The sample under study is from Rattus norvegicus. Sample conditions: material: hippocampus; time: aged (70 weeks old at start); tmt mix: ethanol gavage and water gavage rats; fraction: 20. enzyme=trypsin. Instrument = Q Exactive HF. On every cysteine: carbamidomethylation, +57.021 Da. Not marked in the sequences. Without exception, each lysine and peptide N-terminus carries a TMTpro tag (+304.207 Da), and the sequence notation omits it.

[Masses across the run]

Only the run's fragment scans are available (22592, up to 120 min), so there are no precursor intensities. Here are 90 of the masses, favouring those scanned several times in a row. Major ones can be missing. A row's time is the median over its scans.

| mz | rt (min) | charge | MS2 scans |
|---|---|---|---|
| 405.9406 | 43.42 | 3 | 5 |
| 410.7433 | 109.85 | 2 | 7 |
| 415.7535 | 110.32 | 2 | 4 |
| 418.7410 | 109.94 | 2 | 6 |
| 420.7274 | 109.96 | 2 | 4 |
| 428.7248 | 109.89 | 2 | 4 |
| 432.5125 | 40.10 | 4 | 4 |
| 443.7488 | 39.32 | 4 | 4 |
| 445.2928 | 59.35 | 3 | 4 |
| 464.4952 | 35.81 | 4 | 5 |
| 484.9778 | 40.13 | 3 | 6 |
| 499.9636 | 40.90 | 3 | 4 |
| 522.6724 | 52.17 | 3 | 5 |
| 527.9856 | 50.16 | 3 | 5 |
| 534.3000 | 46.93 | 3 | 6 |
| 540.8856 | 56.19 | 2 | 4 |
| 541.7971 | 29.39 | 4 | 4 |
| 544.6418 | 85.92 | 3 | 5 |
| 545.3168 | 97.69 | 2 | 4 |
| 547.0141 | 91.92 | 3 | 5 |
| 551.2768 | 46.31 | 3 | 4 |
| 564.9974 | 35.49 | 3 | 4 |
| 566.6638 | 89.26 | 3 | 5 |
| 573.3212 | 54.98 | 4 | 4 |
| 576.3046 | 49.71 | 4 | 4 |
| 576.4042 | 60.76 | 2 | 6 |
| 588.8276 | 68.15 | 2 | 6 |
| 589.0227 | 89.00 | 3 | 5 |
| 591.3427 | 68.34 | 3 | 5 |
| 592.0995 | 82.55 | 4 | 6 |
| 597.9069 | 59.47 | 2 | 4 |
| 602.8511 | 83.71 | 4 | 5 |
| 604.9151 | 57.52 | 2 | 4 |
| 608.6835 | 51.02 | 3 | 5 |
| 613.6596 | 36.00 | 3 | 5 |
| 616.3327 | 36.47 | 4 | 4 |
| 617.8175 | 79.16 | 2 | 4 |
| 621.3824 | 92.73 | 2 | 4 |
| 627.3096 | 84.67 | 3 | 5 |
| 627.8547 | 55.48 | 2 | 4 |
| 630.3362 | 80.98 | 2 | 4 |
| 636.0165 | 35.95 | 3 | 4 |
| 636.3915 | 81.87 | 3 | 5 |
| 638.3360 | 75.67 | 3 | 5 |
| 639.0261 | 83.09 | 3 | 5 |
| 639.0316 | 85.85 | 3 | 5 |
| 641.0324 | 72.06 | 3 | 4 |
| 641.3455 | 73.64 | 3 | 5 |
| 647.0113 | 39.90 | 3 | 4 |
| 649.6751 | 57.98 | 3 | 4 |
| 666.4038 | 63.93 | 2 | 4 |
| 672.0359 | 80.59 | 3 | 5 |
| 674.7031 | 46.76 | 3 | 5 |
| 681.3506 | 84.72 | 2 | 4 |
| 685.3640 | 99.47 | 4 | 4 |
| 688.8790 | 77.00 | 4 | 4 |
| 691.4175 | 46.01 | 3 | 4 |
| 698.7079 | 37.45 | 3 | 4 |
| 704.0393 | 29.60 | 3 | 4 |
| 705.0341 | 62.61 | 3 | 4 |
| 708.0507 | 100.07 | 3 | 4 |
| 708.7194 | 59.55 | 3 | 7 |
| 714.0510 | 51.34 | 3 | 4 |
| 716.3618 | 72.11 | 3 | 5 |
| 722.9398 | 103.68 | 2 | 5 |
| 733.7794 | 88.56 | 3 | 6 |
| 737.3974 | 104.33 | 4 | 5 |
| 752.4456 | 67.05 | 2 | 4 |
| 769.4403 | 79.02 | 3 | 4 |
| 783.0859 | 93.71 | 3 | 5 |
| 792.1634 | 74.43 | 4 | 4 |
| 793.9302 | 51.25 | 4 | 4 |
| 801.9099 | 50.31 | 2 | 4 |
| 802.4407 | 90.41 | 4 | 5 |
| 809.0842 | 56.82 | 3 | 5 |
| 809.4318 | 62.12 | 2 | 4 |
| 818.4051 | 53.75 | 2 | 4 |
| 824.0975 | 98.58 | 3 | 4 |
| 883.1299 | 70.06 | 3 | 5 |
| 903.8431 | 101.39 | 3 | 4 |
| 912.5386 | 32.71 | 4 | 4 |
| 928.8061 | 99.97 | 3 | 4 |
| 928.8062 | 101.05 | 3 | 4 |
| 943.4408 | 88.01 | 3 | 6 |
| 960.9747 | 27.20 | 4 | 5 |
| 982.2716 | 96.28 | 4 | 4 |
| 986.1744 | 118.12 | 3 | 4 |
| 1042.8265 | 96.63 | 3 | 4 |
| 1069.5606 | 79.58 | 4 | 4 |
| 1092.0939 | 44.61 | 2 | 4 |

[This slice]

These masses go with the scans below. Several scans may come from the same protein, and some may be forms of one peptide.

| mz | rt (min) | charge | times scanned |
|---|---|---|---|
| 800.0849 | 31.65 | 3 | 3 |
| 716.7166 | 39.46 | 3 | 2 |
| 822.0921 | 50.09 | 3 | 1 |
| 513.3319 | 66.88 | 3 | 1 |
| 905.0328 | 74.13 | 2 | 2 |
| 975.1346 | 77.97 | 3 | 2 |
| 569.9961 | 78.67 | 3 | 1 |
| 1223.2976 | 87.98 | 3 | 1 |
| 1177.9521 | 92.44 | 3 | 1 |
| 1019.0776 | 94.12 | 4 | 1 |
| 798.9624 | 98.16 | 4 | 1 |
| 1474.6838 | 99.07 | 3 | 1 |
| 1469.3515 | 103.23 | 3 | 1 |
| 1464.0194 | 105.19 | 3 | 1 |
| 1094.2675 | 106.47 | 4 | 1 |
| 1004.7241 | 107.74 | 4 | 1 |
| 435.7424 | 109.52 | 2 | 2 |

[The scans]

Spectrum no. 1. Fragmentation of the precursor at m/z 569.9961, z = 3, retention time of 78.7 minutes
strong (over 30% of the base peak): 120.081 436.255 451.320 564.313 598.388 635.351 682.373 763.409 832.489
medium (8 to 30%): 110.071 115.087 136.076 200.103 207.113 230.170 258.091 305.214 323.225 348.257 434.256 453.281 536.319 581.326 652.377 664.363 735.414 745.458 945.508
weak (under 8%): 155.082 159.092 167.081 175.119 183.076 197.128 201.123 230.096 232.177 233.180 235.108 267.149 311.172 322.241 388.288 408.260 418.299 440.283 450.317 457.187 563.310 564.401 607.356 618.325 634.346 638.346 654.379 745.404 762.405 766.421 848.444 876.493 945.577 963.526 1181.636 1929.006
Marked peaks:
* 451.320 = y1+
* 598.388 = y2+
* 745.458 = y3+
* 832.489 = y4+
* 945.577 = y5+
* 436.255 = b1+
* 564.313 = b2+
* 635.351 = b3+
* 763.409 = b4+
* 876.493 = b5+
* 963.526 = b6+
* 618.325 = b3-NH3+
* 745.404 = b4-H2O+
* 945.508 = b6-H2O+
* 408.260 = a1+
* 536.319 = a2+
* 607.356 = a3+
* 735.414 = a4+
* 200.103 = int(QA)
* 201.123 = int(IS)
* 207.113 = int(SF-CO)
* 235.108 = int(SF)
* 120.081 = imm. F
* 305.214 = tag ion
Leading candidate: MQAQISFFK
Assignment confidence: very high
Close rivals: none

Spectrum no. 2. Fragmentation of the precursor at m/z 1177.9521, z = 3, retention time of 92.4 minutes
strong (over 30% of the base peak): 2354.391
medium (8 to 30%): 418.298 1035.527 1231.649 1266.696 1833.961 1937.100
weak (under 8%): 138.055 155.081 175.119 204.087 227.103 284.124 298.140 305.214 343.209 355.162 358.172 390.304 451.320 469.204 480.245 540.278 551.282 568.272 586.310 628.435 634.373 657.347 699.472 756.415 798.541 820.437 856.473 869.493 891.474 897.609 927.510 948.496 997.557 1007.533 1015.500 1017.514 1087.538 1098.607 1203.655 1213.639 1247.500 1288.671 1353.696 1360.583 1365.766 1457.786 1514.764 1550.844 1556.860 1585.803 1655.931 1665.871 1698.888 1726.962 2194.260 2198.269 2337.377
Marked peaks:
* 175.119 = y1+
* 343.209 = y3+
* 586.310 = y5+
* 657.347 = y6+
* 756.415 = y7+
* 869.493 = y8+
* 997.557 = y9+
* 1098.607 = y10+
* 1266.696 = y12+
* 1365.766 = y13+
* 1550.844 = y15+
* 1665.871 = y16+
* 1833.961 = y18+
* 634.373 = b3+
* 820.437 = b5+
* 891.474 = b6+
* 948.496 = b7+
* 1035.527 = b8+
* 1231.649 = b10+
* 1288.671 = b11+
* 1514.764 = b13+
* 1585.803 = b14+
* 1698.888 = b15+
* 1017.514 = b8-H2O+
* 1213.639 = b10-H2O+
* 1007.533 = a8+
* 1203.655 = a10+
* 284.124 = int(GPE)
* 298.140 = int(PEA)
* 355.162 = int(GPEA)
* 469.204 = int(PADGQ)
* 480.245 = int(PVGPE)
* 551.282 = int(PVGPEA)
* 568.272 = int(PADGQV)
* 305.214 = tag ion
Leading candidate: TLDGEAGSPVGPEALPADGQVPATQLVAGWPAR
Assignment confidence: very high
Close rivals: none

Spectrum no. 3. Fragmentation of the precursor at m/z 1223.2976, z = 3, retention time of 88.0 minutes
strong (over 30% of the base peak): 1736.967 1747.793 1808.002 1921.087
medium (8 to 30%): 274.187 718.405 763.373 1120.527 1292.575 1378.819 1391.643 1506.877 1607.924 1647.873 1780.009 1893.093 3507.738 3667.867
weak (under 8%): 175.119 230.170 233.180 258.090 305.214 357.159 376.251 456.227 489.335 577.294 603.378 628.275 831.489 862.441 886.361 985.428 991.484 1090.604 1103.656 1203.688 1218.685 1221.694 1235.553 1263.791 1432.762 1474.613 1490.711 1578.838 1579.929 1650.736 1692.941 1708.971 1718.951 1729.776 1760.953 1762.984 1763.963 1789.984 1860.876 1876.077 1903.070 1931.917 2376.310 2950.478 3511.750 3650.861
Marked peaks:
* 175.119 = y1+
* 274.187 = y2+
* 577.294 = y5+
* 763.373 = y6+
* 862.441 = y7+
* 991.484 = y8+
* 1120.527 = y9+
* 1235.553 = y10+
* 1292.575 = y11+
* 1391.643 = y12+
* 1490.711 = y13+
* 1650.736 = y14+
* 1747.793 = y15+
* 1860.876 = y16+
* 1931.917 = y17+
* 2950.478 = y23+
* 376.251 = b1+
* 489.335 = b2+
* 603.378 = b3+
* 718.405 = b4+
* 831.489 = b5+
* 1263.791 = b6+
* 1378.819 = b7+
* 1506.877 = b8+
* 1607.924 = b9+
* 1736.967 = b10+
* 1808.002 = b11+
* 1921.087 = b12+
* 2376.310 = b16+
* 1729.776 = y15-H2O+
* 1718.951 = b10-H2O+
* 1789.984 = b11-H2O+
* 1903.070 = b12-H2O+
* 1579.929 = a9+
* 1708.971 = a10+
* 1780.009 = a11+
* 1893.093 = a12+
* 3667.867 = parent+
* 258.090 = int(PC)
* 357.159 = int(PCV)
* 456.227 = int(PCVV)
* 628.275 = int(PCVVGD)
* 305.214 = tag ion
Leading candidate: ALNDLKDQTEAIPCVVGDEEVWTSDVR
Assignment confidence: very high
Close rivals: none

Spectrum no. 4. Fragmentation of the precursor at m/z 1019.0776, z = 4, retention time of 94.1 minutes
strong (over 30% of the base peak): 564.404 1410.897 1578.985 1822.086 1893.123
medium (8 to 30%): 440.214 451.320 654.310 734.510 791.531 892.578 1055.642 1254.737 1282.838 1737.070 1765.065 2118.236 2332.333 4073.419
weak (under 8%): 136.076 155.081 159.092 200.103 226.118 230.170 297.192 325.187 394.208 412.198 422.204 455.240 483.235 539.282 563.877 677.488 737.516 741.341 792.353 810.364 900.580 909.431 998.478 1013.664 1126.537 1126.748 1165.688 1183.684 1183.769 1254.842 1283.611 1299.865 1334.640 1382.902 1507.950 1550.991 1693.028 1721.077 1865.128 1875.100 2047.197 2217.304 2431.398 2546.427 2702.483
Marked peaks:
* 451.320 = y1+
* 564.404 = y2+
* 677.488 = y3+
* 734.510 = y4+
* 791.531 = y5+
* 892.578 = y6+
* 1055.642 = y7+
* 1254.737 = y9+
* 737.516 = b1+
* 900.580 = b2+
* 1013.664 = b3+
* 1126.748 = b4+
* 563.877 = b4++
* 1183.769 = b5+
* 1282.838 = b6+
* 1410.897 = b7+
* 1507.950 = b8+
* 1578.985 = b9+
* 1765.065 = b10+
* 1822.086 = b11+
* 1893.123 = b12+
* 2047.197 = b14+
* 2118.236 = b15+
* 2217.304 = b16+
* 2332.333 = b17+
* 2431.398 = b18+
* 2546.427 = b19+
* 1165.688 = y8-H2O+
* 1875.100 = b12-H2O+
* 2702.483 = b21-H2O+
* 1254.842 = a6+
* 1382.902 = a7+
* 1550.991 = a9+
* 1737.070 = a10+
* 1865.128 = a12+
* 155.081 = int(PG)
* 200.103 = int(AQ)
* 226.118 = int(QP)
* 325.187 = int(VQP)
* 412.198 = int(PAWG)
* 440.214 = int(PGAVD)
* 483.235 = int(QPAW)
* 539.282 = int(PGAVDV)
* 136.076 = imm. Y
* 159.092 = imm. W
Leading candidate: KYLLGVQPAWGAPGAVDVDSSVAQYTGGIIK
Assignment confidence: very high
Close rivals: none

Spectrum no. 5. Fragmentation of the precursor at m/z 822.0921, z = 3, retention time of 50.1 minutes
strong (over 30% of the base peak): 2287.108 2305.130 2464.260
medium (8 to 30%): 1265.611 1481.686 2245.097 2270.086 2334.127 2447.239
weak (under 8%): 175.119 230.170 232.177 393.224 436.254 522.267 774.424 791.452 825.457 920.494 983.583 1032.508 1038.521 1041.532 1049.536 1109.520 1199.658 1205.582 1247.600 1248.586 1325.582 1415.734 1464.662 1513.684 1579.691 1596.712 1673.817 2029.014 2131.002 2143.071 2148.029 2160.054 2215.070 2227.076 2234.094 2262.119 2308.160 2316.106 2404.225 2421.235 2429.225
Marked peaks:
* 175.119 = y1+
* 393.224 = y3+
* 522.267 = y4+
* 791.452 = y6+
* 920.494 = y7+
* 1049.536 = y8+
* 1265.611 = y10+
* 1481.686 = y12+
* 1596.712 = y13+
* 2029.014 = y14+
* 436.254 = b1+
* 983.583 = b3+
* 1199.658 = b5+
* 1415.734 = b7+
* 1673.817 = b9+
* 2143.071 = b13+
* 774.424 = y6-NH3+
* 1032.508 = y8-NH3+
* 1247.600 = y10-H2O+
* 1248.586 = y10-NH3+
* 1464.662 = y12-NH3+
* 1579.691 = y13-NH3+
* 2464.260 = parent+
Leading candidate: MKDTDSEEEIREAFR
Assignment confidence: very high
Close rivals: none

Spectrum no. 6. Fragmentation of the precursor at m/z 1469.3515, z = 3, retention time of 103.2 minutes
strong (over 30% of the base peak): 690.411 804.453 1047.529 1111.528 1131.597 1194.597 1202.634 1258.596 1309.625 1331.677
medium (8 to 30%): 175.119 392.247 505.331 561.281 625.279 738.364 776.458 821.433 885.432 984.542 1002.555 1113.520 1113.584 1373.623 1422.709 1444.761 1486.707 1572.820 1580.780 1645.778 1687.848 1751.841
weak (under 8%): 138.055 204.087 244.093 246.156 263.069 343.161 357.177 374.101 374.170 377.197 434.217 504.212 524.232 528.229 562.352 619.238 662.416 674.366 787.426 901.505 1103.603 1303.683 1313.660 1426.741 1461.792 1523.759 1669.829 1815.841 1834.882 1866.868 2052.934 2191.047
Marked peaks:
* 175.119 = y1+
* 246.156 = y2+
* 377.197 = y3+
* 524.232 = y4+
* 625.279 = y5+
* 738.364 = y6+
* 885.432 = y7+
* 1111.528 = y9+
* 1258.596 = y10+
* 1373.623 = y11+
* 1486.707 = y12+
* 1815.841 = y16+
* 392.247 = b1+
* 505.331 = b2+
* 562.352 = b3+
* 690.411 = b4+
* 804.453 = b5+
* 901.505 = b6+
* 1002.555 = b7+
* 1131.597 = b8+
* 1202.634 = b9+
* 1331.677 = b10+
* 1444.761 = b11+
* 1572.820 = b12+
* 1687.848 = b13+
* 1834.882 = b14+
* 2191.047 = b17+
* 561.281 = y5-CH4SO+
* 674.366 = y6-CH4SO+
* 821.433 = y7-CH4SO+
* 434.217 = y7-H2O++
* 1047.529 = y9-CH4SO+
* 1194.597 = y10-CH4SO+
* 1309.625 = y11-CH4SO+
* 1422.709 = y12-CH4SO+
* 1523.759 = y13-CH4SO+
* 1580.780 = y14-CH4SO+
* 1751.841 = y16-CH4SO+
* 1866.868 = y17-CH4SO+
* 2052.934 = y19-CH4SO+
* 787.426 = b5-NH3+
* 984.542 = b7-H2O+
* 1113.584 = b8-H2O+
* 1313.660 = b10-H2O+
* 1426.741 = b11-H2O+
* 1669.829 = b13-H2O+
* 662.416 = a4+
* 776.458 = a5+
* 1103.603 = a8+
* 1303.683 = a10+
* 244.093 = int(QD)
* 263.069 = int(DM[Oxidation])
* 343.161 = int(NEV)
* 357.177 = int(LQD)
* 374.170 = int(FPE)
* 504.212 = int(LQDM[Oxidation])
* 528.229 = int(PTEAE)
Leading candidate: SLGQNPTEAELQDM[Oxidation]INEVDADGNGTIDFPEFLTM[Oxidation]MAR
Assignment confidence: high
Close rivals: SLGQNPTEAELQDM[Oxidation]INEVDADGNGTIDFPEFLTMM[Oxidation]AR (very low)
These differ only in where the modification sits.

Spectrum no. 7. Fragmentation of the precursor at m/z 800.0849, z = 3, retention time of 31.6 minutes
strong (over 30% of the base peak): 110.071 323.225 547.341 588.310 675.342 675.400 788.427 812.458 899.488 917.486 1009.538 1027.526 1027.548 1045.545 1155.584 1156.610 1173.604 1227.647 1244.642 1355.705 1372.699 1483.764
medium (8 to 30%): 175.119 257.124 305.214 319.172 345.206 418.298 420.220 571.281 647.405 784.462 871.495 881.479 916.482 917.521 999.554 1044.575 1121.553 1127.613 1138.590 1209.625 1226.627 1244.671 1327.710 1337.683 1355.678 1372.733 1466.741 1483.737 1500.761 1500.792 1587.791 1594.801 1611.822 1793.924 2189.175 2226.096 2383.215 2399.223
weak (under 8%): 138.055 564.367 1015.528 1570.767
Marked peaks:
* 175.119 = y1+
* 319.172 = y3+
* 420.220 = y4+
* 588.310 = y6+
* 675.342 = y7+
* 788.427 = y8+
* 916.482 = y9+
* 418.298 = b1+
* 547.341 = b2+
* 675.400 = b3+
* 812.458 = b4+
* 899.488 = b5+
* 1027.548 = b6+
* 571.281 = y6-NH3+
* 1027.526 = y10-NH3+
* 1155.584 = y11-NH3+
* 881.479 = b5-H2O+
* 1009.538 = b6-H2O+
* 1138.590 = b7-NH3+
* 1209.625 = b8-NH3+
* 1337.683 = b9-NH3+
* 1793.924 = b13-NH3+
* 647.405 = a3+
* 784.462 = a4+
* 871.495 = a5+
* 999.554 = a6+
* 257.124 = int(QQ)
* 110.071 = imm. H
* 305.214 = tag ion
Leading candidate: LEQHSQQAQQQLSPATSGR
Assignment confidence: very high
Close rivals: none

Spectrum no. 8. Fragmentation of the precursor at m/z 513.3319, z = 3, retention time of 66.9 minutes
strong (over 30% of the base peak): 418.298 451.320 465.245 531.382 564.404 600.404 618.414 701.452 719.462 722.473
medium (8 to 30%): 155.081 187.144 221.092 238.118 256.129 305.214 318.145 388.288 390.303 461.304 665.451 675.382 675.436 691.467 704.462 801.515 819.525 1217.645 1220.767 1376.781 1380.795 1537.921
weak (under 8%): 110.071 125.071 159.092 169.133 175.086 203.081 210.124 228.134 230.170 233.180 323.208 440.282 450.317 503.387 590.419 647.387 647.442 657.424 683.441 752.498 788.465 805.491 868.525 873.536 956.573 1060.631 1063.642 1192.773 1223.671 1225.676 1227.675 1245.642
Marked peaks:
* 451.320 = y1+
* 564.404 = y2+
* 665.451 = y3+
* 722.473 = y4+
* 819.525 = y5+
* 418.298 = b1+
* 531.382 = b2+
* 618.414 = b3+
* 719.462 = b4+
* 873.536 = b6+
* 647.442 = y3-H2O+
* 704.462 = y4-H2O+
* 801.515 = y5-H2O+
* 600.404 = b3-H2O+
* 701.452 = b4-H2O+
* 956.573 = b7-H2O+
* 390.303 = a1+
* 503.387 = a2+
* 590.419 = a3+
* 691.467 = a4+
* 155.081 = int(PG)
* 238.118 = int(TPG-H2O)
* 256.129 = int(TPG)
* 305.214 = tag ion
Leading candidate: LISTPGTLK
Assignment confidence: very high
Close rivals: none

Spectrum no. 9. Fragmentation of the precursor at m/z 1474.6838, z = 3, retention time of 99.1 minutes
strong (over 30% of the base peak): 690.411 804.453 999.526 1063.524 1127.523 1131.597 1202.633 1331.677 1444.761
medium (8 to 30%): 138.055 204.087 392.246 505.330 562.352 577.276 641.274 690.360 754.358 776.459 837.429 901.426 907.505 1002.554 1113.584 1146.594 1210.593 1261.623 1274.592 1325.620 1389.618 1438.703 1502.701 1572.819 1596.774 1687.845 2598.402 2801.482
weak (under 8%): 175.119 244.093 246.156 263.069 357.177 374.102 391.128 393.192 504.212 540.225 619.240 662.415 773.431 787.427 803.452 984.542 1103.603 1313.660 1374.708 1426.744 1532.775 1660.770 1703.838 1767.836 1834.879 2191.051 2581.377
Compared with scan 6, this peptide measures about 16.00 Da heavier. Recurring here: scan 6's b10+, b11+, b12+, b13+, b14+, b17+, y1+ and y2+. Moved by the same mass: that scan's y4+ to 540.225, y5+ to 641.274, y6+ to 754.358, y7+ to 901.426, y9+ to 1127.523.
Marked peaks:
* 175.119 = y1+
* 246.156 = y2+
* 540.225 = y4+
* 641.274 = y5+
* 754.358 = y6+
* 901.426 = y7+
* 1127.523 = y9+
* 1274.592 = y10+
* 1389.618 = y11+
* 1502.701 = y12+
* 1660.770 = y14+
* 392.246 = b1+
* 505.330 = b2+
* 562.352 = b3+
* 690.411 = b4+
* 804.453 = b5+
* 1002.554 = b7+
* 1131.597 = b8+
* 1202.633 = b9+
* 1331.677 = b10+
* 1444.761 = b11+
* 1572.819 = b12+
* 1687.845 = b13+
* 1834.879 = b14+
* 2191.051 = b17+
* 787.427 = b5-NH3+
* 984.542 = b7-H2O+
* 1113.584 = b8-H2O+
* 1313.660 = b10-H2O+
* 1426.744 = b11-H2O+
* 662.415 = a4+
* 776.459 = a5+
* 1103.603 = a8+
* 244.093 = int(QD)
* 263.069 = int(DM[Oxidation])
* 357.177 = int(LQD)
* 391.128 = int(QDM[Oxidation])
* 504.212 = int(LQDM[Oxidation])
Leading candidate: SLGQNPTEAELQDM[Oxidation]INEVDADGNGTIDFPEFLTMM[Dioxidation]AR
Assignment confidence: low
Close rivals: SLGQNPTEAELQDM[Oxidation]INEVDADGNGTIDFPEFLTM[Dioxidation]MAR (very low)
These differ only in where the modification sits.

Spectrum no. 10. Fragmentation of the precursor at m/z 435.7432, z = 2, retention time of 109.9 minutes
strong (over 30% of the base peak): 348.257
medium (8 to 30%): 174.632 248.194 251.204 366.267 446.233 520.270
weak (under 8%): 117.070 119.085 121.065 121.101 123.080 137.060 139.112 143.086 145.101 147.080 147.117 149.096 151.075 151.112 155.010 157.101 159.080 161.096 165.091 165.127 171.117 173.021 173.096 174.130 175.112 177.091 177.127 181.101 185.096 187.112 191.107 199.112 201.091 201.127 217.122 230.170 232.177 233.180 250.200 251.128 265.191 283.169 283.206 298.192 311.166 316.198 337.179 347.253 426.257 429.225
Marked peaks: none made
Leading candidate: no reliable match

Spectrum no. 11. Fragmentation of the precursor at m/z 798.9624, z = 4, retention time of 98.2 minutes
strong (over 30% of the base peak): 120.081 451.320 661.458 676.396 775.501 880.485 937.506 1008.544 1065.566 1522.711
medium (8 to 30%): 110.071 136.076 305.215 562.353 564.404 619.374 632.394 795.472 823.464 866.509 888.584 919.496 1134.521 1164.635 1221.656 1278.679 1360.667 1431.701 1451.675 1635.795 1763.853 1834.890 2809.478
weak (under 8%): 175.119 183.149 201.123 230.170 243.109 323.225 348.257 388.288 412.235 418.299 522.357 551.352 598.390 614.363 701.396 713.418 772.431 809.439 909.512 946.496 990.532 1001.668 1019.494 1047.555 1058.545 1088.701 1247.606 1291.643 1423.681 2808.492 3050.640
Marked peaks:
* 451.320 = y1+
* 564.404 = y2+
* 661.458 = y3+
* 775.501 = y4+
* 888.584 = y5+
* 1001.668 = y6+
* 1088.701 = y7+
* 562.353 = b3+
* 619.374 = b4+
* 676.396 = b5+
* 823.464 = b6+
* 880.485 = b7+
* 937.506 = b8+
* 1008.544 = b9+
* 1065.566 = b10+
* 1164.635 = b11+
* 1221.656 = b12+
* 1278.679 = b13+
* 919.496 = b8-H2O+
* 990.532 = b9-H2O+
* 1047.555 = b10-H2O+
* 795.472 = a6+
* 909.512 = a8+
* 201.123 = int(SL)
* 243.109 = int(NQ)
* 120.081 = imm. F
* 305.215 = tag ion
Leading candidate: GSLGGFGGAGVGGITAVTVNQSLLNPLK
Assignment confidence: very high
Close rivals: none

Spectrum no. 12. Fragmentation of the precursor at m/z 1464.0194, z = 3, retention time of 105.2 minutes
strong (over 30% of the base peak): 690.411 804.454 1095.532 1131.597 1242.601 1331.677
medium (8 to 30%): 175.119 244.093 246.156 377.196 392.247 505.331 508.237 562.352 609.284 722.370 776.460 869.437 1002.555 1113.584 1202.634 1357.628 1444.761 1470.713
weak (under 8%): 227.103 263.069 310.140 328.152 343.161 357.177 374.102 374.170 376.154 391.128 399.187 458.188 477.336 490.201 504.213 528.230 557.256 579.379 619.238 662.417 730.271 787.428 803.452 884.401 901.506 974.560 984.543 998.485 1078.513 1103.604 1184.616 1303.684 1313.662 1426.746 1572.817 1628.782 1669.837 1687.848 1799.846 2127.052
Relative to scan 6, this peptide measures about 16.00 Da lighter. Shared peaks include that scan's b9+, b10+, b11+, b12+, b13+, y1+, y2+ and y3+. Moved by the same mass: that scan's y4+ to 508.237, y5+ to 609.284, y6+ to 722.370, y7+ to 869.437, y9+ to 1095.532.
Marked peaks:
* 175.119 = y1+
* 246.156 = y2+
* 377.196 = y3+
* 508.237 = y4+
* 609.284 = y5+
* 722.370 = y6+
* 869.437 = y7+
* 998.485 = y8+
* 1095.532 = y9+
* 1242.601 = y10+
* 1357.628 = y11+
* 1470.713 = y12+
* 1628.782 = y14+
* 1799.846 = y16+
* 392.247 = b1+
* 505.331 = b2+
* 562.352 = b3+
* 690.411 = b4+
* 804.454 = b5+
* 901.506 = b6+
* 1002.555 = b7+
* 1131.597 = b8+
* 1202.634 = b9+
* 1331.677 = b10+
* 1444.761 = b11+
* 1572.817 = b12+
* 1687.848 = b13+
* 1078.513 = y9-NH3+
* 787.428 = b5-NH3+
* 984.543 = b7-H2O+
* 1113.584 = b8-H2O+
* 1184.616 = b9-H2O+
* 1313.662 = b10-H2O+
* 1426.746 = b11-H2O+
* 1669.837 = b13-H2O+
* 2127.052 = b17-CH4SO+
* 477.336 = a2+
* 662.417 = a4+
* 776.460 = a5+
* 974.560 = a7+
* 1103.604 = a8+
* 1303.684 = a10+
* 227.103 = int(PE)
* 244.093 = int(QD)
* 263.069 = int(DM[Oxidation])
* 310.140 = int(PTE-H2O)
* 328.152 = int(PTE)
* 343.161 = int(NEV)
* 357.177 = int(LQD)
* 374.170 = int(FPE)
* 376.154 = int(DM[Oxidation]I)
* 391.128 = int(QDM[Oxidation])
* 399.187 = int(PTEA)
* 458.188 = int(NEVD)
* 490.201 = int(DM[Oxidation]IN)
* 504.213 = int(LQDM[Oxidation])
* 528.230 = int(PTEAE)
Leading candidate: SLGQNPTEAELQDM[Oxidation]INEVDADGNGTIDFPEFLTMMAR
Assignment confidence: very high
Close rivals: none

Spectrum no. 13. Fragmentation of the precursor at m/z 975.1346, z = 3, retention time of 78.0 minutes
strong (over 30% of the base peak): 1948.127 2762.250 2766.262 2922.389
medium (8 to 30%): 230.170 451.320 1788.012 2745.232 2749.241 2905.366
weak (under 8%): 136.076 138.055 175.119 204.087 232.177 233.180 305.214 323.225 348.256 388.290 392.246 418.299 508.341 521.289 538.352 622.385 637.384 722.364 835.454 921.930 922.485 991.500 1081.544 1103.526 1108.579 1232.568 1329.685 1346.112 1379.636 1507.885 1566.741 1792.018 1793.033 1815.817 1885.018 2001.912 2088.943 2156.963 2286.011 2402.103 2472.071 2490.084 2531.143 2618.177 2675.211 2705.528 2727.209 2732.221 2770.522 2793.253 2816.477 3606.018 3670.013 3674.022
Marked peaks:
* 451.320 = y1+
* 637.384 = y3+
* 1081.544 = y7+
* 1232.568 = y8+
* 1379.636 = y9+
* 1815.817 = y12+
* 2001.912 = y14+
* 2088.943 = y15+
* 392.246 = b1+
* 521.289 = b2+
* 722.364 = b4+
* 835.454 = b5+
* 922.485 = b6+
* 1108.579 = b8+
* 991.500 = b7-H2O+
* 136.076 = imm. Y
* 305.214 = tag ion
Leading candidate: SESNLSSVCYIFESNNEGEK and a sodium ion in place of a proton (+21.982 Da), position not fixed by the fragments
Assignment confidence: low
Close rivals: none

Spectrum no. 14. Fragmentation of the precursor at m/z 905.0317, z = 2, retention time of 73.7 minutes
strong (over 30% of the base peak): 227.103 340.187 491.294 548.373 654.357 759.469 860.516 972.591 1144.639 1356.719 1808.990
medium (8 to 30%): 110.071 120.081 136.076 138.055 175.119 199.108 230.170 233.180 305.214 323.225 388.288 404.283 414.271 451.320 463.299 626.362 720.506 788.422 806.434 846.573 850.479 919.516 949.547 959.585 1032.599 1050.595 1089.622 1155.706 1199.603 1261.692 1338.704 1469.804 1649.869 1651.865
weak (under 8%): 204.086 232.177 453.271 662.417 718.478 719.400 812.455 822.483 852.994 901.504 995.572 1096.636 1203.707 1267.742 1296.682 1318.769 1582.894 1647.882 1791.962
Marked peaks:
* 451.320 = y1+
* 548.373 = y2+
* 662.417 = y3+
* 759.469 = y4+
* 860.516 = y5+
* 959.585 = y6+
* 1155.706 = y8+
* 1318.769 = y9+
* 491.294 = b1+
* 654.357 = b2+
* 850.479 = b4+
* 949.547 = b5+
* 1050.595 = b6+
* 1261.692 = b8+
* 463.299 = a1+
* 626.362 = a2+
* 822.483 = a4+
* 199.108 = int(TP)
* 136.076 = imm. Y
* 305.214 = tag ion
Leading candidate: WYPVVTPNPK
Assignment confidence: very high
Close rivals: none

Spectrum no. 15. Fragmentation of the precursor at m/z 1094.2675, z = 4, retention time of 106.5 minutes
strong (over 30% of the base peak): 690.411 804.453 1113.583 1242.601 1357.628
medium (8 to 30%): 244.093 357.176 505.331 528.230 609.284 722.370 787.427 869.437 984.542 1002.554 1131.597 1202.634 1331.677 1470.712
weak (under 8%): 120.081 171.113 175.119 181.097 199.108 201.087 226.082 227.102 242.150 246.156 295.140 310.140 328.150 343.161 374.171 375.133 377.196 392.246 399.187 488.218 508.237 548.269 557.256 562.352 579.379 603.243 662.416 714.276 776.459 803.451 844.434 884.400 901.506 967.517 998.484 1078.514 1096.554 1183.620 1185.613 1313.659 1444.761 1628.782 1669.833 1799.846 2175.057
Against scan 12, the neutral mass is about 16.00 Da lighter. Shared peaks include that scan's y6+, y7+, y8+, y10+, y11+, y12+, y14+ and y16+.
Marked peaks:
* 175.119 = y1+
* 246.156 = y2+
* 377.196 = y3+
* 508.237 = y4+
* 609.284 = y5+
* 722.370 = y6+
* 869.437 = y7+
* 998.484 = y8+
* 548.269 = y9++
* 1242.601 = y10+
* 1357.628 = y11+
* 1470.712 = y12+
* 1628.782 = y14+
* 1799.846 = y16+
* 392.246 = b1+
* 505.331 = b2+
* 562.352 = b3+
* 690.411 = b4+
* 804.453 = b5+
* 901.506 = b6+
* 1002.554 = b7+
* 1131.597 = b8+
* 1202.634 = b9+
* 1331.677 = b10+
* 1444.761 = b11+
* 2175.057 = b17+
* 1078.514 = y9-NH3+
* 787.427 = b5-NH3+
* 984.542 = b7-H2O+
* 1113.583 = b8-H2O+
* 1185.613 = b9-NH3+
* 1313.659 = b10-H2O+
* 1669.833 = b13-H2O+
* 662.416 = a4+
* 776.459 = a5+
* 171.113 = int(LG)
* 181.097 = int(PT-H2O)
* 199.108 = int(PT)
* 201.087 = int(EA)
* 227.102 = int(PE)
* 242.150 = int(LQ)
* 244.093 = int(QD)
* 310.140 = int(PTE-H2O)
* 328.150 = int(PTE)
* 343.161 = int(NEV)
* 357.176 = int(LQD)
* 374.171 = int(FPE)
* 375.133 = int(QDM)
* 399.187 = int(PTEA)
* 488.218 = int(LQDM)
* 528.230 = int(PTEAE)
* 120.081 = imm. F
Leading candidate: SLGQNPTEAELQDMINEVDADGNGTIDFPEFLTMMAR
Assignment confidence: very high
Close rivals: none

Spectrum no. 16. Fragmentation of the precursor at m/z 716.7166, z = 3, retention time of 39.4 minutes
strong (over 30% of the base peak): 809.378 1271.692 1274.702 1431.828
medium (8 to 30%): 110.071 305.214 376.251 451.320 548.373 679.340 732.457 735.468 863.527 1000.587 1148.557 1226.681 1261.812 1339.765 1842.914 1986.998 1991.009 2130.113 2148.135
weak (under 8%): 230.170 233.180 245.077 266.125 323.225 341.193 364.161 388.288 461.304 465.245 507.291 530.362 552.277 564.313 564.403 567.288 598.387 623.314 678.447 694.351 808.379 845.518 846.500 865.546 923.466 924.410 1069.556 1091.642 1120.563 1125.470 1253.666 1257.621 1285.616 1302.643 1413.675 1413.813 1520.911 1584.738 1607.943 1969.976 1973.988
Marked peaks:
* 451.320 = y1+
* 564.403 = y2+
* 678.447 = y3+
* 735.468 = y4+
* 863.527 = y5+
* 1000.587 = y6+
* 1226.681 = y8+
* 1339.765 = y9+
* 465.245 = b1+
* 552.277 = b2+
* 623.314 = b3+
* 694.351 = b4+
* 809.378 = b5+
* 1148.557 = b8+
* 1285.616 = b9+
* 1413.675 = b10+
* 1584.738 = b12+
* 846.500 = y5-NH3+
* 1120.563 = a8+
* 1257.621 = a9+
* 2148.135 = parent+
* 364.161 = int(PEH)
* 110.071 = imm. H
* 305.214 = tag ion
Leading candidate: CSAADLPEHQGNLK
Assignment confidence: very high
Close rivals: none
Probable co-eluting peptide: AMGDEDSDESGGGSPKPSPK, 4+, precursor 715.87. Ions: b2+ 507.291, y2+ 548.373, b3+ 564.313, b4+ 679.340, y4+ 732.457, b5+ 808.379, b8+ 1125.470, y6+ 1261.812

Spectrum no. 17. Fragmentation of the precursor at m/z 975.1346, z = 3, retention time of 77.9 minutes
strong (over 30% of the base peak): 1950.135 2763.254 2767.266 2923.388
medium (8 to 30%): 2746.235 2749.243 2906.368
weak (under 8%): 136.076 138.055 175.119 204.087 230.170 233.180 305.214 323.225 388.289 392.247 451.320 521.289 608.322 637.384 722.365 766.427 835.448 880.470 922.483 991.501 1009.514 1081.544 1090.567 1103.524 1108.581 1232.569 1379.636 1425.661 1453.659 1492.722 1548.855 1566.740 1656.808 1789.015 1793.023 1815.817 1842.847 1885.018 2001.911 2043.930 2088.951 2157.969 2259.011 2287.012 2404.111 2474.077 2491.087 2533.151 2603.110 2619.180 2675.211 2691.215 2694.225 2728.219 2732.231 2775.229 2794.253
Marked peaks:
* 451.320 = y1+
* 637.384 = y3+
* 766.427 = y4+
* 880.470 = y5+
* 1081.544 = y7+
* 1232.569 = y8+
* 1379.636 = y9+
* 1492.722 = y10+
* 1815.817 = y12+
* 2001.911 = y14+
* 2088.951 = y15+
* 392.247 = b1+
* 521.289 = b2+
* 608.322 = b3+
* 722.365 = b4+
* 835.448 = b5+
* 922.483 = b6+
* 1009.514 = b7+
* 1108.581 = b8+
* 1842.847 = b13+
* 2043.930 = b15+
* 2157.969 = b16+
* 2287.012 = b17+
* 991.501 = b7-H2O+
* 1090.567 = b8-H2O+
* 2259.011 = a17+
* 2923.388 = parent+
* 136.076 = imm. Y
* 305.214 = tag ion
Leading candidate: SESNLSSVCYIFESNNEGEK, carrying a sodium ion in place of a proton (+21.982 Da) at an undetermined site
Assignment confidence: high
Close rivals: none

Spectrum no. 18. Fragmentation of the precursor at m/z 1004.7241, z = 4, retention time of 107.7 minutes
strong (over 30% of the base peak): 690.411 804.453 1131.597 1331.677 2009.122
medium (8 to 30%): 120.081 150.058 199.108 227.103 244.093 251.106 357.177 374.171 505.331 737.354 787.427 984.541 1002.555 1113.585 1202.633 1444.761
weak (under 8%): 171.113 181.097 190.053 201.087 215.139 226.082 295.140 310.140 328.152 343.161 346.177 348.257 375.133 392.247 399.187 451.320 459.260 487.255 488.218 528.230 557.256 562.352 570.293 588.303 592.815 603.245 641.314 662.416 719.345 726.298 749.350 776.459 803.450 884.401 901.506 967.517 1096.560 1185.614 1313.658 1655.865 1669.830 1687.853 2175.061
Compared with scan 15, the neutral mass is about 358.17 Da lighter. The peaks in common include that scan's b5+, b6+, b7+, b8+, b9+, b10+, b11+ and b17+. Moved by the same mass: that scan's y4+ to 150.058 (y1+ here), y5+ to 251.106 (y2+ here).
Marked peaks:
* 150.058 = y1+
* 251.106 = y2+
* 737.354 = y6+
* 392.247 = b1+
* 505.331 = b2+
* 562.352 = b3+
* 690.411 = b4+
* 804.453 = b5+
* 901.506 = b6+
* 1002.555 = b7+
* 1131.597 = b8+
* 1202.633 = b9+
* 1331.677 = b10+
* 1444.761 = b11+
* 1687.853 = b13+
* 2175.061 = b17+
* 346.177 = y3-H2O+
* 719.345 = y6-H2O+
* 787.427 = b5-NH3+
* 984.541 = b7-H2O+
* 1113.585 = b8-H2O+
* 1185.614 = b9-NH3+
* 1313.658 = b10-H2O+
* 1669.830 = b13-H2O+
* 662.416 = a4+
* 776.459 = a5+
* 171.113 = int(LG)
* 181.097 = int(PT-H2O)
* 199.108 = int(PT)
* 201.087 = int(EA)
* 215.139 = int(TI)
* 227.103 = int(PE)
* 244.093 = int(QD)
* 310.140 = int(PTE-H2O)
* 328.152 = int(PTE)
* 343.161 = int(NEV)
* 357.177 = int(LQD)
* 374.171 = int(FPE)
* 375.133 = int(QDM)
* 399.187 = int(PTEA)
* 487.255 = int(PEFL)
* 488.218 = int(LQDM)
* 528.230 = int(PTEAE)
* 588.303 = int(PEFLT)
* 641.314 = int(PTEAEL)
* 120.081 = imm. F
Leading candidate: SLGQNPTEAELQDMINEVDADGNGTIDFPEFLTM
Assignment confidence: high
Close rivals: none

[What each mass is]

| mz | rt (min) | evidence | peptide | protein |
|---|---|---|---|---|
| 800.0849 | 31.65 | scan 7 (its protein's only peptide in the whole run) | LEQHSQQAQQQLSPATSGR | Tor1aip1 (rests on one peptide) |
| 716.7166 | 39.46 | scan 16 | CSAADLPEHQGNLK | Dab2ip |
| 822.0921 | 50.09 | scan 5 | MKDTDSEEEIREAFR | Calm1 (or a close relative) |
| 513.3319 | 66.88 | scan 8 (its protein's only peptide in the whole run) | LISTPGTLK | Slc6a4 (rests on one peptide) |
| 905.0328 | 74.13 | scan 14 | WYPVVTPNPK | Dab2ip |
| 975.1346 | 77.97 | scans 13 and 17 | SESNLSSVCYIFESNNEGEK with a sodium ion in place of a proton (+21.982 Da); the site is not settled | Appl1 |
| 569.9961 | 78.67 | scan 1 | MQAQISFFK | Appl1 |
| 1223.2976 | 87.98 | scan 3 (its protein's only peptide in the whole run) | ALNDLKDQTEAIPCVVGDEEVWTSDVR | Aldh4a1 (rests on one peptide) |
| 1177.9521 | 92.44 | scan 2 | TLDGEAGSPVGPEALPADGQVPATQLVAGWPAR | Dab2ip |
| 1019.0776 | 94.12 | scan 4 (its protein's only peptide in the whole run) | KYLLGVQPAWGAPGAVDVDSSVAQYTGGIIK | Pmpca (rests on one peptide) |
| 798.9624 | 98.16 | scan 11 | GSLGGFGGAGVGGITAVTVNQSLLNPLK | Krt8 (or a close relative) |
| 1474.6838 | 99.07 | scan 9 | SLGQNPTEAELQDM[Oxidation]INEVDADGNGTIDFPEFLTMM[Dioxidation]AR (site uncertain) | Calm1 |
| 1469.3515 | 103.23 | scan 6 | SLGQNPTEAELQDM[Oxidation]INEVDADGNGTIDFPEFLTM[Oxidation]MAR (site uncertain) | Calm1 |
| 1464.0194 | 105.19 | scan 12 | SLGQNPTEAELQDM[Oxidation]INEVDADGNGTIDFPEFLTMMAR | Calm1 |
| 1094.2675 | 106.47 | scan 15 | SLGQNPTEAELQDMINEVDADGNGTIDFPEFLTMMAR | Calm1 |
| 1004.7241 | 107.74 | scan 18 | SLGQNPTEAELQDMINEVDADGNGTIDFPEFLTM | Calm1 |
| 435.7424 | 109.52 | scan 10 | unknown | - |

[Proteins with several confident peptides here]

- Scans 1 and 17: 2 peptides of Adaptor protein, phosphotyrosine interacting with PH domain and leucine zipper 1 (Appl1, A0ABK0M7T7). These scans cover residues 204-212 and 607-626 of its 720 residues. Scan 13 may belong here too.
- Scans 2, 14 and 16: 3 peptides of Disabled homolog 2-interacting protein (Dab2ip, Q6P730). These scans cover residues 117-126, 266-279 and 563-595 of its 996 residues.
- Scans 5, 6, 9, 12, 15 and 18: 3 peptides of Calmodulin-1 (Calm1, P0DP29). These scans cover residues 39-75 and 77-91 of its 149 residues. 1 of the peptides could also come from a close relative.